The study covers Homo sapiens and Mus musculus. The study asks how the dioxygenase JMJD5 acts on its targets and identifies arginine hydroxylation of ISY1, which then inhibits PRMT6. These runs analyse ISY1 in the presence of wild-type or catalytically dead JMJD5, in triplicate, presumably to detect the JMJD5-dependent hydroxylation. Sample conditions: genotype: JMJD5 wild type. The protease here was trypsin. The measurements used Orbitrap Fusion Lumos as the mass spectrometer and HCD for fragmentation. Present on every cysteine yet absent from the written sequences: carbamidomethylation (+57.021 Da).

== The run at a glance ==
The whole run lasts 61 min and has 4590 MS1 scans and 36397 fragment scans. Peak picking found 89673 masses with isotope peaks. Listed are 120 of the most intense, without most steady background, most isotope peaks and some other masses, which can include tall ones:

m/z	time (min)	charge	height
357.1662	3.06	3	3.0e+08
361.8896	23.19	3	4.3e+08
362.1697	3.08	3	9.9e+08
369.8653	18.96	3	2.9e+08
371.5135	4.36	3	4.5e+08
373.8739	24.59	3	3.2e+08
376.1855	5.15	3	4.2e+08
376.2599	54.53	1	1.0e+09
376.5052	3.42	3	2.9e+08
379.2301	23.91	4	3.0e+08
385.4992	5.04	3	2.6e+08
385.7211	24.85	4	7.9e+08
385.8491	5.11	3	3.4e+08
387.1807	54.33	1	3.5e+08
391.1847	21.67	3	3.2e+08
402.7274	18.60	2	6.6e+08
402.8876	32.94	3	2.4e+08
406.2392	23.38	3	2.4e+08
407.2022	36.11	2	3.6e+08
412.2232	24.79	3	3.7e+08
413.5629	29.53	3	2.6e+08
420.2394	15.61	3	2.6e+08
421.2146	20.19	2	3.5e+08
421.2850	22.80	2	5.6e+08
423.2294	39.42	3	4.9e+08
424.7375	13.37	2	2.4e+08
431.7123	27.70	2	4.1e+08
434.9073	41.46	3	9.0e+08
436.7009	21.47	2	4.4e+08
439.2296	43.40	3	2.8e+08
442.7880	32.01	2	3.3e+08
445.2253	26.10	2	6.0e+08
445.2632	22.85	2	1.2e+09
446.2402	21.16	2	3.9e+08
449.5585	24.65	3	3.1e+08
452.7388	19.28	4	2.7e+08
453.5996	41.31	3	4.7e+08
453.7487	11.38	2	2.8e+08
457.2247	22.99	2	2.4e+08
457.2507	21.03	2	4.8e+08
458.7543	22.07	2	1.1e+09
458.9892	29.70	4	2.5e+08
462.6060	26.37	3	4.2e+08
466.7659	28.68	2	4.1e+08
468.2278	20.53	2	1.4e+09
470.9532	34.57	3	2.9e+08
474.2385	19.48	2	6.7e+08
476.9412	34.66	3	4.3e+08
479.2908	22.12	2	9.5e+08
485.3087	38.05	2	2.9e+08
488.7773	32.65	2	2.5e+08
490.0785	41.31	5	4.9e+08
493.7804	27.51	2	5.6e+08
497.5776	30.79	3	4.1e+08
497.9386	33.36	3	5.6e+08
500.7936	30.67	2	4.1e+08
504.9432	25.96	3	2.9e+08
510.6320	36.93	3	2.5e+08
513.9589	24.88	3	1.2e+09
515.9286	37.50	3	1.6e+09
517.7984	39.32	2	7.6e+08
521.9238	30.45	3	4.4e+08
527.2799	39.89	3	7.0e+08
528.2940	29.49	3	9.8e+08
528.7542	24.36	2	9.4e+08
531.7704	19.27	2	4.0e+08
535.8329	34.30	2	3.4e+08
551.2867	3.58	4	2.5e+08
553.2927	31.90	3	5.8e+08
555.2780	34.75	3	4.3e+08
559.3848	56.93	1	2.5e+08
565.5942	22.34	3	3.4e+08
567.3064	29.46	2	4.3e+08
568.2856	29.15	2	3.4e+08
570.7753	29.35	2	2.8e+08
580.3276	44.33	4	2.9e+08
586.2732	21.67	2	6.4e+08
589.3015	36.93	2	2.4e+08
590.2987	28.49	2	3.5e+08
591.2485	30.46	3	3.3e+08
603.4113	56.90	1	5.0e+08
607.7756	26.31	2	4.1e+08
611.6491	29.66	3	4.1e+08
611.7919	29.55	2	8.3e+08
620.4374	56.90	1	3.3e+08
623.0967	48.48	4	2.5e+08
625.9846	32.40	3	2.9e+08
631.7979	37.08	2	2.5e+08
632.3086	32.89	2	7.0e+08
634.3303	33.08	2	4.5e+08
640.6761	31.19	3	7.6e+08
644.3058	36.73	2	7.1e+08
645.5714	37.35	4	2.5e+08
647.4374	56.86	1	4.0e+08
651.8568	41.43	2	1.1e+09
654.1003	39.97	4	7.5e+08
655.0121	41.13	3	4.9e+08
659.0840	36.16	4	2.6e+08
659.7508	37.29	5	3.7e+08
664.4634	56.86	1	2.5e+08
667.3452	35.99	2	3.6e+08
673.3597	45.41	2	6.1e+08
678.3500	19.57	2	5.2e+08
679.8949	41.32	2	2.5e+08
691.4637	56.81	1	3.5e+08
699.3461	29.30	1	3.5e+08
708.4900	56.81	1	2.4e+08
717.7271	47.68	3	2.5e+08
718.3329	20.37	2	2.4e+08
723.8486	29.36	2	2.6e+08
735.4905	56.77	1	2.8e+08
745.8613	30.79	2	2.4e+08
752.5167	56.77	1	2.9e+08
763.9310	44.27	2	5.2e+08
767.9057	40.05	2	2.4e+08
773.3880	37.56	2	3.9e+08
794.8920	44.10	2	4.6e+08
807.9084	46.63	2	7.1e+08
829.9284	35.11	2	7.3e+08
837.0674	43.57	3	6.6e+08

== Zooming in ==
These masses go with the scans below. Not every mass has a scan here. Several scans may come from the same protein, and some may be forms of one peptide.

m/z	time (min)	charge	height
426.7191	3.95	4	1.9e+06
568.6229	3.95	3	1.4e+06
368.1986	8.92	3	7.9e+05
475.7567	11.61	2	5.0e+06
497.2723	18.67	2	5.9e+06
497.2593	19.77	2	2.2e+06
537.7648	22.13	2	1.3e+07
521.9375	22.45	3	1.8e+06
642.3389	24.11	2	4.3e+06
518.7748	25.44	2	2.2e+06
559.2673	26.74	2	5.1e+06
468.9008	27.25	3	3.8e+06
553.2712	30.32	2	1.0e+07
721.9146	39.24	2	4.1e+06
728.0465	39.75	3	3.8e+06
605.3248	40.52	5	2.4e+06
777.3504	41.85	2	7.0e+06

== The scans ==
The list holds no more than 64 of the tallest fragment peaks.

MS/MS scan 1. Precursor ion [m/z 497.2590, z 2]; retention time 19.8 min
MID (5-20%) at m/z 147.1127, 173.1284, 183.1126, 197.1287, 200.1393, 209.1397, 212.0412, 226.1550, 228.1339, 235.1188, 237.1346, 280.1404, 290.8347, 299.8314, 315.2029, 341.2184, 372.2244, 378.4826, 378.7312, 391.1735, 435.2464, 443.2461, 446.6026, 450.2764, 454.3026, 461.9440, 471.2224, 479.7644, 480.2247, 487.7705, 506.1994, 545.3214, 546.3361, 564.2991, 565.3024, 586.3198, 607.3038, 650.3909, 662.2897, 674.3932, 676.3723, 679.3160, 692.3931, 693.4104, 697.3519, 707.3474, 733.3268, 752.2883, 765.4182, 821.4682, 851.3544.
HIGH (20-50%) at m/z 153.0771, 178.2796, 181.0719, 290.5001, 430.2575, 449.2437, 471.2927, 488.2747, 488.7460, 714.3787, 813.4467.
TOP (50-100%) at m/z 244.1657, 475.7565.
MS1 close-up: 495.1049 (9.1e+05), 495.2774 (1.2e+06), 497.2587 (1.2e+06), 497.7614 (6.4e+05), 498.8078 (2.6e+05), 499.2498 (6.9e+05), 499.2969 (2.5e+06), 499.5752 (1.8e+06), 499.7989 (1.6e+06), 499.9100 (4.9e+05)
Interpretation: [Carbamyl]-HVQDVGAPK (good)
Protein: Zinc finger protein ZXDC (ZXDC, Q2QGD7)
Annotation: 147.1127 y1, 244.1657 y2, 315.2029 y3, 372.2244 y4, 471.2927 y5, 586.3198 y6, 714.3787 y7, 813.4467 y8, 181.0719 b1, 280.1404 b2, 679.3160 b6, 226.1550 y2-H2O, 697.3519 y7-NH3, 391.1735 b3-NH3, 506.1994 b4-NH3, 662.2897 b6-NH3, 733.3268 b7-NH3, 153.0771 a1, 488.7460 precursor-NH3^2+, 228.1339 VGA internal

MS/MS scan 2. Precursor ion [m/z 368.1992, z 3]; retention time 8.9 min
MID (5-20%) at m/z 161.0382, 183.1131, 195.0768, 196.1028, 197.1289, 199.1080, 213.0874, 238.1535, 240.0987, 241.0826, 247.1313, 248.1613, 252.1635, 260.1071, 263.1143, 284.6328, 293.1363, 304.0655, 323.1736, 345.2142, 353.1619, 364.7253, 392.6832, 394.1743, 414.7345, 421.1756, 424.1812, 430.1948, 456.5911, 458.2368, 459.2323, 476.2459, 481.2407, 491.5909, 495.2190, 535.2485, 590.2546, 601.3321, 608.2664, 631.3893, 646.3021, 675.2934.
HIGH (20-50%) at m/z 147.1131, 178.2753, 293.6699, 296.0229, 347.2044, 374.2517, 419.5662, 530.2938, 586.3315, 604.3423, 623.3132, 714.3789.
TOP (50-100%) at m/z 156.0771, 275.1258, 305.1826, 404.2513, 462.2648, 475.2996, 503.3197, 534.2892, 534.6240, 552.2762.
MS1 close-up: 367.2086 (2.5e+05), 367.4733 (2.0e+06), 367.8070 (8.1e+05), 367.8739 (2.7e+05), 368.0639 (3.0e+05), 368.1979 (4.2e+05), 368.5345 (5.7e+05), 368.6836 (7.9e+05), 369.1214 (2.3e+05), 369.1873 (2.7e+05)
Interpretation: QEQLETARK (good)
Protein: Glycerol-3-phosphate dehydrogenase, mitochondrial (GPD2, P43304)
Annotation: 147.1131 y1, 374.2517 y3, 475.2996 y4, 238.1535 y4^2+, 604.3423 y5, 586.3315 y5-H2O, 293.6699 y5-H2O^2+, 414.7345 y7-NH3^2+, 240.0987 b2-H2O, 241.0826 b2-NH3, 481.2407 b4-H2O

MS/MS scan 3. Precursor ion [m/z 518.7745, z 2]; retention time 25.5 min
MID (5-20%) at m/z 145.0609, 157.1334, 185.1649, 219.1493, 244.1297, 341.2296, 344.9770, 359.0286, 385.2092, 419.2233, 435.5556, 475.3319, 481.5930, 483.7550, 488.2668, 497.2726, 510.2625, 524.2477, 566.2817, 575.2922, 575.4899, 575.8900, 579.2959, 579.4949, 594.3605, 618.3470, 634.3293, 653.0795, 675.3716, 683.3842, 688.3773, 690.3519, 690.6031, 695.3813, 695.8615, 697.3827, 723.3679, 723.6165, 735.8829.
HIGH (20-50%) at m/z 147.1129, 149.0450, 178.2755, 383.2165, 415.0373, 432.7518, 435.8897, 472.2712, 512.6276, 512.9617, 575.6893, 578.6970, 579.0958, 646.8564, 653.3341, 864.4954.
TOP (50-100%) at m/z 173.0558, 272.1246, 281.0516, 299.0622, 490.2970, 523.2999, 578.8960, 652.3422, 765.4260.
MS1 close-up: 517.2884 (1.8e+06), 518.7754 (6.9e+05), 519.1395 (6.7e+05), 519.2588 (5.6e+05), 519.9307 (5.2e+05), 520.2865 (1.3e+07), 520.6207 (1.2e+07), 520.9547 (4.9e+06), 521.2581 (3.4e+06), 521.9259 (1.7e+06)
Interpretation: [Carbamyl]-EVIEGYRK (good)
Protein: Transforming acidic coiled-coil-containing protein 3 (TACC3, Q9Y6A5)
Annotation: 147.1129 y1, 523.2999 y4, 652.3422 y5, 765.4260 y6, 383.2165 y6^2+, 864.4954 y7, 432.7518 y7^2+, 173.0558 b1, 272.1246 b2, 385.2092 b3, 634.3293 y5-H2O, 145.0609 a1, 244.1297 a2, 510.2625 precursor-NH3^2+

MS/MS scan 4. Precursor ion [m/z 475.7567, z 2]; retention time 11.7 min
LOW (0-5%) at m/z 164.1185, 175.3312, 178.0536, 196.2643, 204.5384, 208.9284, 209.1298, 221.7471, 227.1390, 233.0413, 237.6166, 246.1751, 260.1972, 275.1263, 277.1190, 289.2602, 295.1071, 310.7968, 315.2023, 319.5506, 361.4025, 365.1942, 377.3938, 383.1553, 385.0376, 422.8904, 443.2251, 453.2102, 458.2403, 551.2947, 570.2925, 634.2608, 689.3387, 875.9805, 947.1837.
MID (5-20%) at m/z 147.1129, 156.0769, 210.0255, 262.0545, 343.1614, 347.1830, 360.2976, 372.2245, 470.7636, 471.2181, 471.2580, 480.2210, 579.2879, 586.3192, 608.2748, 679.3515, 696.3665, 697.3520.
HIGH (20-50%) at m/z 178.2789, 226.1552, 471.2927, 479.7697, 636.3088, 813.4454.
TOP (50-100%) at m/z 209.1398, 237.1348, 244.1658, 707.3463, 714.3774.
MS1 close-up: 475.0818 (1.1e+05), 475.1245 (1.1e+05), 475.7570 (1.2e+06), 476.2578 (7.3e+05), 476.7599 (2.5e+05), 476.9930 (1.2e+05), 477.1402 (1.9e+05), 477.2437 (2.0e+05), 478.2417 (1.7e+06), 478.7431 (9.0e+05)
Against scan 1, this peptide measures about 43.00 Da lighter. Recurring here: scan 1's y1, y2, y3, y4, y5, y6, y7 and y8. Moved by the same mass: scan 1's b2 to 237.1348, b6 to 636.3088.
Interpretation: HVQDVGAPK (firm)
Protein: Zinc finger protein ZXDC (ZXDC, Q2QGD7)
Annotation: 147.1129 y1, 244.1658 y2, 315.2023 y3, 372.2245 y4, 471.2927 y5, 586.3192 y6, 714.3774 y7, 813.4454 y8, 237.1348 b2, 365.1942 b3, 480.2210 b4, 579.2879 b5, 636.3088 b6, 707.3463 b7, 226.1552 y2-H2O, 227.1390 y2-NH3, 696.3665 y7-H2O, 697.3520 y7-NH3, 347.1830 b3-H2O, 689.3387 b7-H2O, 209.1398 a2, 551.2947 a5, 679.3515 a7, 343.1614 VQD internal

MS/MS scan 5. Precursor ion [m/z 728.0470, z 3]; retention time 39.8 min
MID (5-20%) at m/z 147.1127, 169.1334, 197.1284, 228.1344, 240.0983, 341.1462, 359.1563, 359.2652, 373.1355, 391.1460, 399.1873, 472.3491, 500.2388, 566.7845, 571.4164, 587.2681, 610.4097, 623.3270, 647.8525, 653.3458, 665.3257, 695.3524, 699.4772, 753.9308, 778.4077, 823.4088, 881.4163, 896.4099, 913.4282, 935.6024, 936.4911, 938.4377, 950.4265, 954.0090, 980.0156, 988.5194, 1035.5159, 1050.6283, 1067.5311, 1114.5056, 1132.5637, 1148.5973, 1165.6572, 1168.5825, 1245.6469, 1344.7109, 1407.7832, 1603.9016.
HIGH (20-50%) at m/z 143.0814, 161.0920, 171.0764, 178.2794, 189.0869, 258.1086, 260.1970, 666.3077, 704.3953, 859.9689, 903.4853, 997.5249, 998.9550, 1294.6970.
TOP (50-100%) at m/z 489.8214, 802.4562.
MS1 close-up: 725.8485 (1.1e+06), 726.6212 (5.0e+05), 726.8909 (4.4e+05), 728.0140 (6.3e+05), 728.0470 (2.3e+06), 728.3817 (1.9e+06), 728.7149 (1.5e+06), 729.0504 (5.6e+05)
Interpretation: STSTSDPVIEDDHVQVLVLK (firm)
Protein: F-box only protein 38 (FBXO38, Q6PIJ6)
Annotation: 147.1127 y1, 260.1970 y2, 359.2652 y3, 472.3491 y4, 571.4164 y5, 699.4772 y6, 935.6024 y8, 1050.6283 y9, 1165.6572 y10, 1294.6970 y11, 647.8525 y11^2+, 1407.7832 y12, 704.3953 y12^2+, 753.9308 y13^2+, 1603.9016 y14, 802.4562 y14^2+, 859.9689 y15^2+, 903.4853 y16^2+, 954.0090 y17^2+, 997.5249 y18^2+, 189.0869 b2, 988.5194 y18-H2O^2+, 171.0764 b2-H2O, 258.1086 b3-H2O, 359.1563 b4-H2O, 161.0920 a2, 169.1334 PV-CO internal, 197.1284 PV internal, 228.1344 VQ internal, 391.1460 STSD internal, 399.1873 SDPV internal

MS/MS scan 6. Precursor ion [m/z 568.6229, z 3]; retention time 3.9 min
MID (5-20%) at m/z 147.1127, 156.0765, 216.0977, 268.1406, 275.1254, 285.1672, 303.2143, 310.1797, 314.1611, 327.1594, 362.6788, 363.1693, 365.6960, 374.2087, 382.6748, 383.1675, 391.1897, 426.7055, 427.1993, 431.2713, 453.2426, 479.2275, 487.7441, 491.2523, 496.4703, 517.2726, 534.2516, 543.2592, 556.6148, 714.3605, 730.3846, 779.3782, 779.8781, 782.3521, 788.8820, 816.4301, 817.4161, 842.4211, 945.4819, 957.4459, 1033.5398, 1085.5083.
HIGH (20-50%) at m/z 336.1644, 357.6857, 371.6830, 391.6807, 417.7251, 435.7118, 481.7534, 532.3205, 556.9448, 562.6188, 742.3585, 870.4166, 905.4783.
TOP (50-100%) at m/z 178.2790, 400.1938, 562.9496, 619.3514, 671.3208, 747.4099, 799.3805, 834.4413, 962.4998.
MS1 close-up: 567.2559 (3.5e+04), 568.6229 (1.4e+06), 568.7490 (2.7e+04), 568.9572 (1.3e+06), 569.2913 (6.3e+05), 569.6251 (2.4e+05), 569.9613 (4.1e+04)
Interpretation: QRGAGSNAGASQSTQRK (firm)
Protein: Zinc finger protein ZXDC (ZXDC, Q2QGD7)
Annotation: 147.1127 y1, 303.2143 y2, 431.2713 y3, 532.3205 y4, 619.3514 y5, 310.1797 y5^2+, 747.4099 y6, 374.2087 y6^2+, 834.4413 y7, 417.7251 y7^2+, 905.4783 y8, 453.2426 y8^2+, 962.4998 y9, 481.7534 y9^2+, 1033.5398 y10, 517.2726 y10^2+, 285.1672 b2, 671.3208 b7, 336.1644 b7^2+, 742.3585 b8, 371.6830 b8^2+, 799.3805 b9, 400.1938 b9^2+, 870.4166 b10, 435.7118 b10^2+, 957.4459 b11, 479.2275 b11^2+, 1085.5083 b12, 543.2592 b12^2+, 779.3782 b16^2+, 730.3846 y6-NH3, 365.6960 y6-NH3^2+, 816.4301 y7-H2O, 817.4161 y7-NH3, 945.4819 y9-NH3, 268.1406 b2-NH3, 327.1594 b7-H2O^2+, 362.6788 b8-H2O^2+, 363.1693 b8-NH3^2+, 782.3521 b9-NH3, 391.1897 b9-H2O^2+, 391.6807 b9-NH3^2+, 426.7055 b10-H2O^2+, 427.1993 b10-NH3^2+, 534.2516 b12-H2O^2+, 714.3605 a8, 842.4211 a10, 562.6188 precursor-H2O^3+, 562.9496 precursor-NH3^3+, 216.0977 SQ internal, 779.8781 b16^2+ isotope

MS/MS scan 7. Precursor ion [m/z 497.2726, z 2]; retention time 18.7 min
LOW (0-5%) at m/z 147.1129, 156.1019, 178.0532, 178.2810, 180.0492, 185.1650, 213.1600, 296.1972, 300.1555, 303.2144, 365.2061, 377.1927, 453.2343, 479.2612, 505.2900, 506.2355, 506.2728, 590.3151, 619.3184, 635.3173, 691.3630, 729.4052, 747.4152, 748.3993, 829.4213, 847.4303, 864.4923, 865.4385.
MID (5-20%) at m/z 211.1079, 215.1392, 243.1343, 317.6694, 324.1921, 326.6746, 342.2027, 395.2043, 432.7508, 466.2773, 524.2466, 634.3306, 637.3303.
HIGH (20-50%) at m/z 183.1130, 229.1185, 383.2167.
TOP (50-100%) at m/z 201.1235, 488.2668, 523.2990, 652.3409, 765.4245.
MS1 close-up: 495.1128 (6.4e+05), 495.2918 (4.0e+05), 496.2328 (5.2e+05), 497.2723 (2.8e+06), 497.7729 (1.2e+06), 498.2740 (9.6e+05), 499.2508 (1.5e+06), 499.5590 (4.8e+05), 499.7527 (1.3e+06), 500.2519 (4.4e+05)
Compared with scan 3, this peptide measures about 43.00 Da lighter. Recurring here: scan 3's y1, y4, y5, y6, y6^2+, y7 and y7^2+. Moved by the same mass: scan 3's b2 to 229.1185, b3 to 342.2027.
Interpretation: EVIEGYRK (firm)
Protein: Transforming acidic coiled-coil-containing protein 3 (TACC3, Q9Y6A5)
Annotation: 147.1129 y1, 303.2144 y2, 466.2773 y3, 523.2990 y4, 652.3409 y5, 326.6746 y5^2+, 765.4245 y6, 383.2167 y6^2+, 864.4923 y7, 432.7508 y7^2+, 229.1185 b2, 342.2027 b3, 847.4303 b7, 505.2900 y4-H2O, 506.2728 y4-NH3, 634.3306 y5-H2O, 635.3173 y5-NH3, 317.6694 y5-H2O^2+, 747.4152 y6-H2O, 748.3993 y6-NH3, 211.1079 b2-H2O, 324.1921 b3-H2O, 453.2343 b4-H2O, 829.4213 b7-H2O, 201.1235 a2, 488.2668 precursor-H2O^2+, 185.1650 VI-CO internal, 213.1600 VI internal, 215.1392 IE-CO internal, 243.1343 IE internal, 300.1555 IEG internal, 377.1927 GYR internal, 506.2355 EGYR internal

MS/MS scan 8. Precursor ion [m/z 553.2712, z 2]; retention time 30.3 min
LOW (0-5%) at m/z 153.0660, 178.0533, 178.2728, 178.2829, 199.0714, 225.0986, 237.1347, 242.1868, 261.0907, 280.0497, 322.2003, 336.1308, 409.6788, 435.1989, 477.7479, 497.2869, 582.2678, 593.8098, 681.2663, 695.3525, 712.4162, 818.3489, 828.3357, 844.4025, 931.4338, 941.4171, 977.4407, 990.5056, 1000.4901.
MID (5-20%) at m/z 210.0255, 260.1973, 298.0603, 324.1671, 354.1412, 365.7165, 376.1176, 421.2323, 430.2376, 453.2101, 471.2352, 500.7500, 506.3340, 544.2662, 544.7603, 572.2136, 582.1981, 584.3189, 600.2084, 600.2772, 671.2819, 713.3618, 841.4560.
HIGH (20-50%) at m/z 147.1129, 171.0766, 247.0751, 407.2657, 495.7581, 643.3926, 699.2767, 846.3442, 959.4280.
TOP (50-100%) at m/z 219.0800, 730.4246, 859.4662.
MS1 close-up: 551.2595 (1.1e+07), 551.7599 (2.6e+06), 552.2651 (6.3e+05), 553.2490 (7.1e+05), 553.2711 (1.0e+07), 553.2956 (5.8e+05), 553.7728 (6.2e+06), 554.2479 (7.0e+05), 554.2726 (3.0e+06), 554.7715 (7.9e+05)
Interpretation: DMESHVFLK (firm)
Protein: Mediator of RNA polymerase II transcription subunit 15 (MED15, Q96RN5)
Annotation: 147.1129 y1, 260.1973 y2, 407.2657 y3, 506.3340 y4, 643.3926 y5, 322.2003 y5^2+, 730.4246 y6, 365.7165 y6^2+, 859.4662 y7, 430.2376 y7^2+, 990.5056 y8, 495.7581 y8^2+, 247.0751 b2, 376.1176 b3, 600.2084 b5, 699.2767 b6, 846.3442 b7, 959.4280 b8, 242.1868 y2-H2O, 712.4162 y6-H2O, 841.4560 y7-H2O, 421.2323 y7-H2O^2+, 582.1981 b5-H2O, 681.2663 b6-H2O, 828.3357 b7-H2O, 941.4171 b8-H2O, 219.0800 a2, 572.2136 a5, 671.2819 a6, 818.3489 a7, 931.4338 a8, 544.2662 precursor-H2O^2+, 544.7603 precursor-NH3^2+, 225.0986 SH internal, 237.1347 HV internal, 261.0907 ME internal, 324.1671 SHV internal, 336.1308 ESH-H2O internal, 354.1412 ESH internal, 453.2101 ESHV internal, 471.2352 SHVF internal, 497.2869 HVFL internal

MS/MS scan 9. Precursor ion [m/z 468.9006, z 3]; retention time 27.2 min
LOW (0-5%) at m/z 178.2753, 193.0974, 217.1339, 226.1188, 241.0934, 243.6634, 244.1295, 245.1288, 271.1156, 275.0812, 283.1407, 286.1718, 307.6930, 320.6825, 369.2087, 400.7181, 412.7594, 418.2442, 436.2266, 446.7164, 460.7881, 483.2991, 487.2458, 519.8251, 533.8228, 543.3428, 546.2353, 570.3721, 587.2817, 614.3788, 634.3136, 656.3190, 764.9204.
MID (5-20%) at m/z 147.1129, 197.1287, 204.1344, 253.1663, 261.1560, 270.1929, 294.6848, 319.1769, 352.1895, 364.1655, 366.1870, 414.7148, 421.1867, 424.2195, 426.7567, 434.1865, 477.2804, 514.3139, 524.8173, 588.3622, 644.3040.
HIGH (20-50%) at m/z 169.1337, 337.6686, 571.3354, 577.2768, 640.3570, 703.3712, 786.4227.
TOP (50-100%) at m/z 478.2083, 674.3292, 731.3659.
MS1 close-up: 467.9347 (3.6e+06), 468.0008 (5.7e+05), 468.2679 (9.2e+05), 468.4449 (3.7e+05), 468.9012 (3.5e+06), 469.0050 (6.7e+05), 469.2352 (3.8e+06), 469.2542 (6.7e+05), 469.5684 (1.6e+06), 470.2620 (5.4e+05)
Interpretation: LRPFGCPVGGCGK (firm)
Protein: Zinc finger protein ZXDC (ZXDC, Q2QGD7)
Annotation: 147.1129 y1, 204.1344 y2, 364.1655 y3, 421.1867 y4, 478.2083 y5, 577.2768 y6, 674.3292 y7, 337.6686 y7^2+, 270.1929 b2, 514.3139 b4, 571.3354 b5, 286.1718 b5^2+, 731.3659 b6, 366.1870 b6^2+, 414.7148 b7^2+, 253.1663 b2-NH3, 543.3428 a5, 703.3712 a6, 169.1337 PV-CO internal, 197.1287 PV internal, 217.1339 PF-CO internal, 245.1288 PF internal, 275.0812 GGC internal

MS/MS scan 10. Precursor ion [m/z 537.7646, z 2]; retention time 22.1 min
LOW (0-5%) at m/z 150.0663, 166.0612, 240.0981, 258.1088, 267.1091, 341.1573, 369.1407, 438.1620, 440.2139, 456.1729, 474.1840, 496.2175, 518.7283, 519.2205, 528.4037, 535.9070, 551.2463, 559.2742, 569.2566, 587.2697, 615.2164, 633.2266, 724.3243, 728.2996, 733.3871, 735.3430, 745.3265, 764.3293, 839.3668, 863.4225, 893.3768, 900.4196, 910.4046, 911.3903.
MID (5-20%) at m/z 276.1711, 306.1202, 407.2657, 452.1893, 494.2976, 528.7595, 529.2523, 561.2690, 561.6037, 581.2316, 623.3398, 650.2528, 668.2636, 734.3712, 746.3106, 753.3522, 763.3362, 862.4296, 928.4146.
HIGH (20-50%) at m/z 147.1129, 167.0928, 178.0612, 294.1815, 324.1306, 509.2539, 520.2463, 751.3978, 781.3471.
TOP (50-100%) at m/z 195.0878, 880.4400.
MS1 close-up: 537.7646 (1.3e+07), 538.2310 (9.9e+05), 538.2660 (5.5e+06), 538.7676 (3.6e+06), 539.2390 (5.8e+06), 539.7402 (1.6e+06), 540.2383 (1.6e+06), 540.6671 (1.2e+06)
Interpretation: GHEQESLFK (firm)
Protein: Zinc finger protein ZXDC (ZXDC, Q2QGD7)
Annotation: 147.1129 y1, 294.1815 y2, 407.2657 y3, 494.2976 y4, 623.3398 y5, 751.3978 y6, 880.4400 y7, 509.2539 y8^2+, 195.0878 b2, 324.1306 b3, 452.1893 b4, 581.2316 b5, 668.2636 b6, 781.3471 b7, 928.4146 b8, 276.1711 y2-H2O, 733.3871 y6-H2O, 734.3712 y6-NH3, 862.4296 y7-H2O, 863.4225 y7-NH3, 306.1202 b3-H2O, 650.2528 b6-H2O, 763.3362 b7-H2O, 910.4046 b8-H2O, 911.3903 b8-NH3, 167.0928 a2, 753.3522 a7, 900.4196 a8, 528.7595 precursor-H2O^2+, 529.2523 precursor-NH3^2+, 240.0981 EQ-H2O internal, 258.1088 EQ internal, 267.1091 HE internal, 474.1840 EQES internal

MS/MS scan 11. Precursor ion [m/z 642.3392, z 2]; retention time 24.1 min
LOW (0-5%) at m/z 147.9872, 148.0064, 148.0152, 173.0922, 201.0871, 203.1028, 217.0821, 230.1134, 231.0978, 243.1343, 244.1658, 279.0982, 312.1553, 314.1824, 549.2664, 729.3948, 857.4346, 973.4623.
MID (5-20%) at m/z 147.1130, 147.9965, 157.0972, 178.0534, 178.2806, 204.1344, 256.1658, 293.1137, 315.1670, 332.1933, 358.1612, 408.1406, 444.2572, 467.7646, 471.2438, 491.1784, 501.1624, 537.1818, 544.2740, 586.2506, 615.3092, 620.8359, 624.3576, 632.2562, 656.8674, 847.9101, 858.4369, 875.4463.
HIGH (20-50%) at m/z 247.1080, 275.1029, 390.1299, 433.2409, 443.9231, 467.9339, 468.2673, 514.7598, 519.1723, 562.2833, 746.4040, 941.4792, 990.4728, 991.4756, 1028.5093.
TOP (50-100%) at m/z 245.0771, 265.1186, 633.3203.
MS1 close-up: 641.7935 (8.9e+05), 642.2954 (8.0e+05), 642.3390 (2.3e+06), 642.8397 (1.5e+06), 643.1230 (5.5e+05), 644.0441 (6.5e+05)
Interpretation: [Carbamyl]-LVSPSDQRNPK (speculative)
Protein: Tyrosine-protein phosphatase non-receptor type 14 (PTPN14, Q15678), if the peptide is right
Annotation: 147.1130 y1, 244.1658 y2, 941.4792 y8, 471.2438 y8^2+, 1028.5093 y9, 514.7598 y9^2+, 157.0972 b1, 256.1658 b2

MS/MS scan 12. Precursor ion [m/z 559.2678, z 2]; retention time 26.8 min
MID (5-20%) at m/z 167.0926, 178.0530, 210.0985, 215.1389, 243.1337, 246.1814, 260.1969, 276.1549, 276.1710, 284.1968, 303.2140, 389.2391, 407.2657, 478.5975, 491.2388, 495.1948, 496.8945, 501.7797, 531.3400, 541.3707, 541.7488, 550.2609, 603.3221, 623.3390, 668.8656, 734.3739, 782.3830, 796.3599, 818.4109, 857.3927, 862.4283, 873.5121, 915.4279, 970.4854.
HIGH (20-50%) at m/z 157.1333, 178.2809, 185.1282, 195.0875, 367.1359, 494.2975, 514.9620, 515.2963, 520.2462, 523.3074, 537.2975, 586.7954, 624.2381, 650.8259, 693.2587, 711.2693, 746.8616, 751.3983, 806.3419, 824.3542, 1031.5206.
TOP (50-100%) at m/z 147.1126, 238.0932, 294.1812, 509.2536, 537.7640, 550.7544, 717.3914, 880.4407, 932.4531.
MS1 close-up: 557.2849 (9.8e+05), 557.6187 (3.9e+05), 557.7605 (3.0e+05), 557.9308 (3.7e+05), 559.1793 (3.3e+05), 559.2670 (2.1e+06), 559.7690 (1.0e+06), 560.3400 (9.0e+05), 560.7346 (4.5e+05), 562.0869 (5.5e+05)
Compared with scan 10, the neutral mass is about 43.01 Da heavier. The peaks in common include scan 10's y1, y2, y3, y4, y5, y6, y7 and y8^2+. Moved by the same mass: that scan's b2 to 238.0932, b3 to 367.1359, b4 to 495.1948, b5 to 624.2381, b6 to 711.2693.
Interpretation: [Carbamyl]-GHEQESLFK (good)
Protein: Zinc finger protein ZXDC (ZXDC, Q2QGD7)
Annotation: 147.1126 y1, 294.1812 y2, 407.2657 y3, 494.2975 y4, 623.3390 y5, 751.3983 y6, 880.4407 y7, 509.2536 y8^2+, 238.0932 b2, 367.1359 b3, 495.1948 b4, 624.2381 b5, 711.2693 b6, 824.3542 b7, 276.1710 y2-H2O, 734.3739 y6-NH3, 862.4283 y7-H2O, 693.2587 b6-H2O, 806.3419 b7-H2O, 210.0985 a2, 796.3599 a7, 550.2609 precursor-H2O^2+, 550.7544 precursor-NH3^2+

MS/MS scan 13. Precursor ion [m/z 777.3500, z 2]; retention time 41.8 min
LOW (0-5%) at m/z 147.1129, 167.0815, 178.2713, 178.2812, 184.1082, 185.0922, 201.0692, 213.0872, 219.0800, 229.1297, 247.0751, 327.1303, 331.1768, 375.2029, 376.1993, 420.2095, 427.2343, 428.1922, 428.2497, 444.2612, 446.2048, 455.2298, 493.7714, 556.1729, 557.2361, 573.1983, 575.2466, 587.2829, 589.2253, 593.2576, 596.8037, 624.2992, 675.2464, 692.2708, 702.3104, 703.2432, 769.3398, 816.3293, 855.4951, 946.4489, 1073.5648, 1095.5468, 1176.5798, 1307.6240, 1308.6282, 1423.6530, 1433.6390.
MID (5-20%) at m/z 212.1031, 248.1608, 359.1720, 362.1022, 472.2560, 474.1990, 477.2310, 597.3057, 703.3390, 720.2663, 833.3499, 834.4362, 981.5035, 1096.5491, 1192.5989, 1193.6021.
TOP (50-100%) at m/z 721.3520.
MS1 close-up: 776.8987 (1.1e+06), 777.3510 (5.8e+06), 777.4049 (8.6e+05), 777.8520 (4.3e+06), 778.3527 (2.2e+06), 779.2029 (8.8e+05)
Interpretation: MDDPNFIPFGGDTK (firm)
Protein: Transforming acidic coiled-coil-containing protein 3 (TACC3, Q9Y6A5)
Annotation: 147.1129 y1, 248.1608 y2, 420.2095 y4, 477.2310 y5, 624.2992 y6, 721.3520 y7, 834.4362 y8, 981.5035 y9, 1095.5468 y10, 1192.5989 y11, 596.8037 y11^2+, 1307.6240 y12, 247.0751 b2, 362.1022 b3, 573.1983 b5, 720.2663 b6, 833.3499 b7, 703.3390 y7-H2O, 556.1729 b5-NH3, 703.2432 b6-NH3, 816.3293 b7-NH3, 219.0800 a2, 692.2708 a6, 184.1082 PN-CO internal, 185.0922 DP-CO internal, 212.1031 PN internal, 213.0872 DP internal, 327.1303 DPN internal, 359.1720 PNF internal, 375.2029 NFI internal, 472.2560 PNFI internal, 474.1990 DPNF internal, 575.2466 PFGGDT internal, 1096.5491 y10 isotope, 1193.6021 y11 isotope, 1308.6282 y12 isotope

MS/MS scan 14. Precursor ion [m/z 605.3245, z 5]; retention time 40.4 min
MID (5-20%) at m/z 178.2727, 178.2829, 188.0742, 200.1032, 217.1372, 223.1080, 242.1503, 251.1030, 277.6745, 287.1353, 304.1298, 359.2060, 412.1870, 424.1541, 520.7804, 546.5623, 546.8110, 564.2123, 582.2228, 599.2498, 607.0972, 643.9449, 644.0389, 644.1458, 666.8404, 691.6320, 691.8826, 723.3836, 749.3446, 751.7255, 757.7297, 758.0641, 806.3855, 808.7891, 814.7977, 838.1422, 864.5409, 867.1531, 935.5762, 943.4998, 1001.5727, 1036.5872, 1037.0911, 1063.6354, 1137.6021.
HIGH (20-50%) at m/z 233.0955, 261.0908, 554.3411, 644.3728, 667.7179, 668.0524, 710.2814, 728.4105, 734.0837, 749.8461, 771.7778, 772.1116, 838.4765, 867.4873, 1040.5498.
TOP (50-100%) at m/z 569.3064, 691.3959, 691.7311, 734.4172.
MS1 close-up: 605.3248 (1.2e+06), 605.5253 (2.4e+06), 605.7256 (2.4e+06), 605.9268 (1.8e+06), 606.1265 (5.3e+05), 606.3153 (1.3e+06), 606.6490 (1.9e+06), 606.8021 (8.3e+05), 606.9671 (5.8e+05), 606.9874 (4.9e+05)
Interpretation: MEYSAQLQAALARIPNKPPPEYPGPRK (firm)
Protein: Tyrosine-protein phosphatase non-receptor type 14 (PTPN14, Q15678)
Annotation: 554.3411 y5, 277.6745 y5^2+, 359.2060 y6^2+, 943.4998 y8, 1040.5498 y9, 520.7804 y9^2+, 1137.6021 y10, 569.3064 y10^2+, 644.0389 y17^3+, 667.7179 y18^3+, 1036.5872 y19^2+, 691.3959 y19^3+, 734.0837 y20^3+, 771.7778 y21^3+, 838.1422 y23^3+, 867.1531 y24^3+, 261.0908 b2, 424.1541 b3, 582.2228 b5, 710.2814 b6, 564.2123 b5-H2O, 233.0955 a2, 200.1032 AQ internal, 223.1080 YS-CO internal, 242.1503 QL internal, 251.1030 YS internal, 287.1353 SAQ internal, 644.3728 y17^3+ isotope, 668.0524 y18^3+ isotope, 691.7311 y19^3+ isotope, 734.4172 y20^3+ isotope, 772.1116 y21^3+ isotope, 838.4765 y23^3+ isotope, 867.4873 y24^3+ isotope, 1037.0911 y19^2+ isotope

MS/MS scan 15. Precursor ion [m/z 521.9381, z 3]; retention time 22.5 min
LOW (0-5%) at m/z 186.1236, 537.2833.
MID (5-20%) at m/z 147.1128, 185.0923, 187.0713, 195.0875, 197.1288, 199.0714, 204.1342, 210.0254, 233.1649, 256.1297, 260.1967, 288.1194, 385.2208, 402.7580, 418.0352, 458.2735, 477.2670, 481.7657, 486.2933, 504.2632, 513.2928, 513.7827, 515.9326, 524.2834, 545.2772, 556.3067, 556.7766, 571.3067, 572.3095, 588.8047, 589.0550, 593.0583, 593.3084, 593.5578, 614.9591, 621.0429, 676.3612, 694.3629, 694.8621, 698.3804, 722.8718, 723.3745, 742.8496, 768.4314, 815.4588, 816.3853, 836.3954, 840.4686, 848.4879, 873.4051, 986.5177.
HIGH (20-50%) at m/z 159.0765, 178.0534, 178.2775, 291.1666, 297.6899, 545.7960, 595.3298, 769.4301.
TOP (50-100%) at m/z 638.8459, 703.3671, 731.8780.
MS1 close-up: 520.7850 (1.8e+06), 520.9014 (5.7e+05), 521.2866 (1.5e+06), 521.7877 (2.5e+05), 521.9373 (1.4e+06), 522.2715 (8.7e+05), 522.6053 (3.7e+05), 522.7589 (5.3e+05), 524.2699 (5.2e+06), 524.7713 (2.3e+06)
Interpretation: TGESVQSRELSVSGK (firm)
Protein: F-box only protein 38 (FBXO38, Q6PIJ6)
Annotation: 147.1128 y1, 204.1342 y2, 291.1666 y3, 477.2670 y5, 481.7657 y9^2+, 545.7960 y10^2+, 595.3298 y11^2+, 638.8459 y12^2+, 703.3671 y13^2+, 731.8780 y14^2+, 159.0765 b2, 288.1194 b3, 186.1236 y2-H2O, 537.2833 y10-NH3^2+, 694.3629 y13-H2O^2+, 722.8718 y14-H2O^2+, 515.9326 precursor-H2O^3+, 187.0713 GE internal, 694.8621 y13-H2O^2+ isotope, 723.3745 y14-H2O^2+ isotope

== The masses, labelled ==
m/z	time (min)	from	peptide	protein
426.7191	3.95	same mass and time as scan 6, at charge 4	QRGAGSNAGASQSTQRK	ZXDC
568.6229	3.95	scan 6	QRGAGSNAGASQSTQRK	ZXDC
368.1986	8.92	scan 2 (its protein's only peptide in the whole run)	QEQLETARK	GPD2 (rests on one peptide)
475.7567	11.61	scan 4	HVQDVGAPK	ZXDC
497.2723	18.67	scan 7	EVIEGYRK	TACC3
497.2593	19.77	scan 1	[Carbamyl]-HVQDVGAPK	ZXDC
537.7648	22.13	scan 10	GHEQESLFK	ZXDC
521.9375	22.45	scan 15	TGESVQSRELSVSGK	FBXO38
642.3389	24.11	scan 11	[Carbamyl]-LVSPSDQRNPK (only a guess)	PTPN14, if the peptide is right
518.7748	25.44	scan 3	[Carbamyl]-EVIEGYRK	TACC3
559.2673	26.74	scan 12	[Carbamyl]-GHEQESLFK	ZXDC
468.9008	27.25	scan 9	LRPFGCPVGGCGK	ZXDC
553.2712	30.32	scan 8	DMESHVFLK	MED15
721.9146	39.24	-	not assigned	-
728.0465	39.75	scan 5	STSTSDPVIEDDHVQVLVLK	FBXO38
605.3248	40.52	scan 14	MEYSAQLQAALARIPNKPPPEYPGPRK	PTPN14
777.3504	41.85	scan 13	MDDPNFIPFGGDTK	TACC3

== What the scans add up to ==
- Scans 1, 4, 6, 9, 10 and 12: 4 peptides of Zinc finger protein ZXDC (ZXDC, Q2QGD7). These scans cover residues 235-247, 261-269, 442-450 and 730-746 of its 858 residues.
- Scans 3, 7 and 13: 2 peptides of Transforming acidic coiled-coil-containing protein 3 (TACC3, Q9Y6A5). These scans cover residues 410-423 and 734-741 of its 838 residues.
- Scans 5 and 15: 2 peptides of F-box only protein 38 (FBXO38, Q6PIJ6). These scans cover residues 629-643 and 904-923 of its 1188 residues.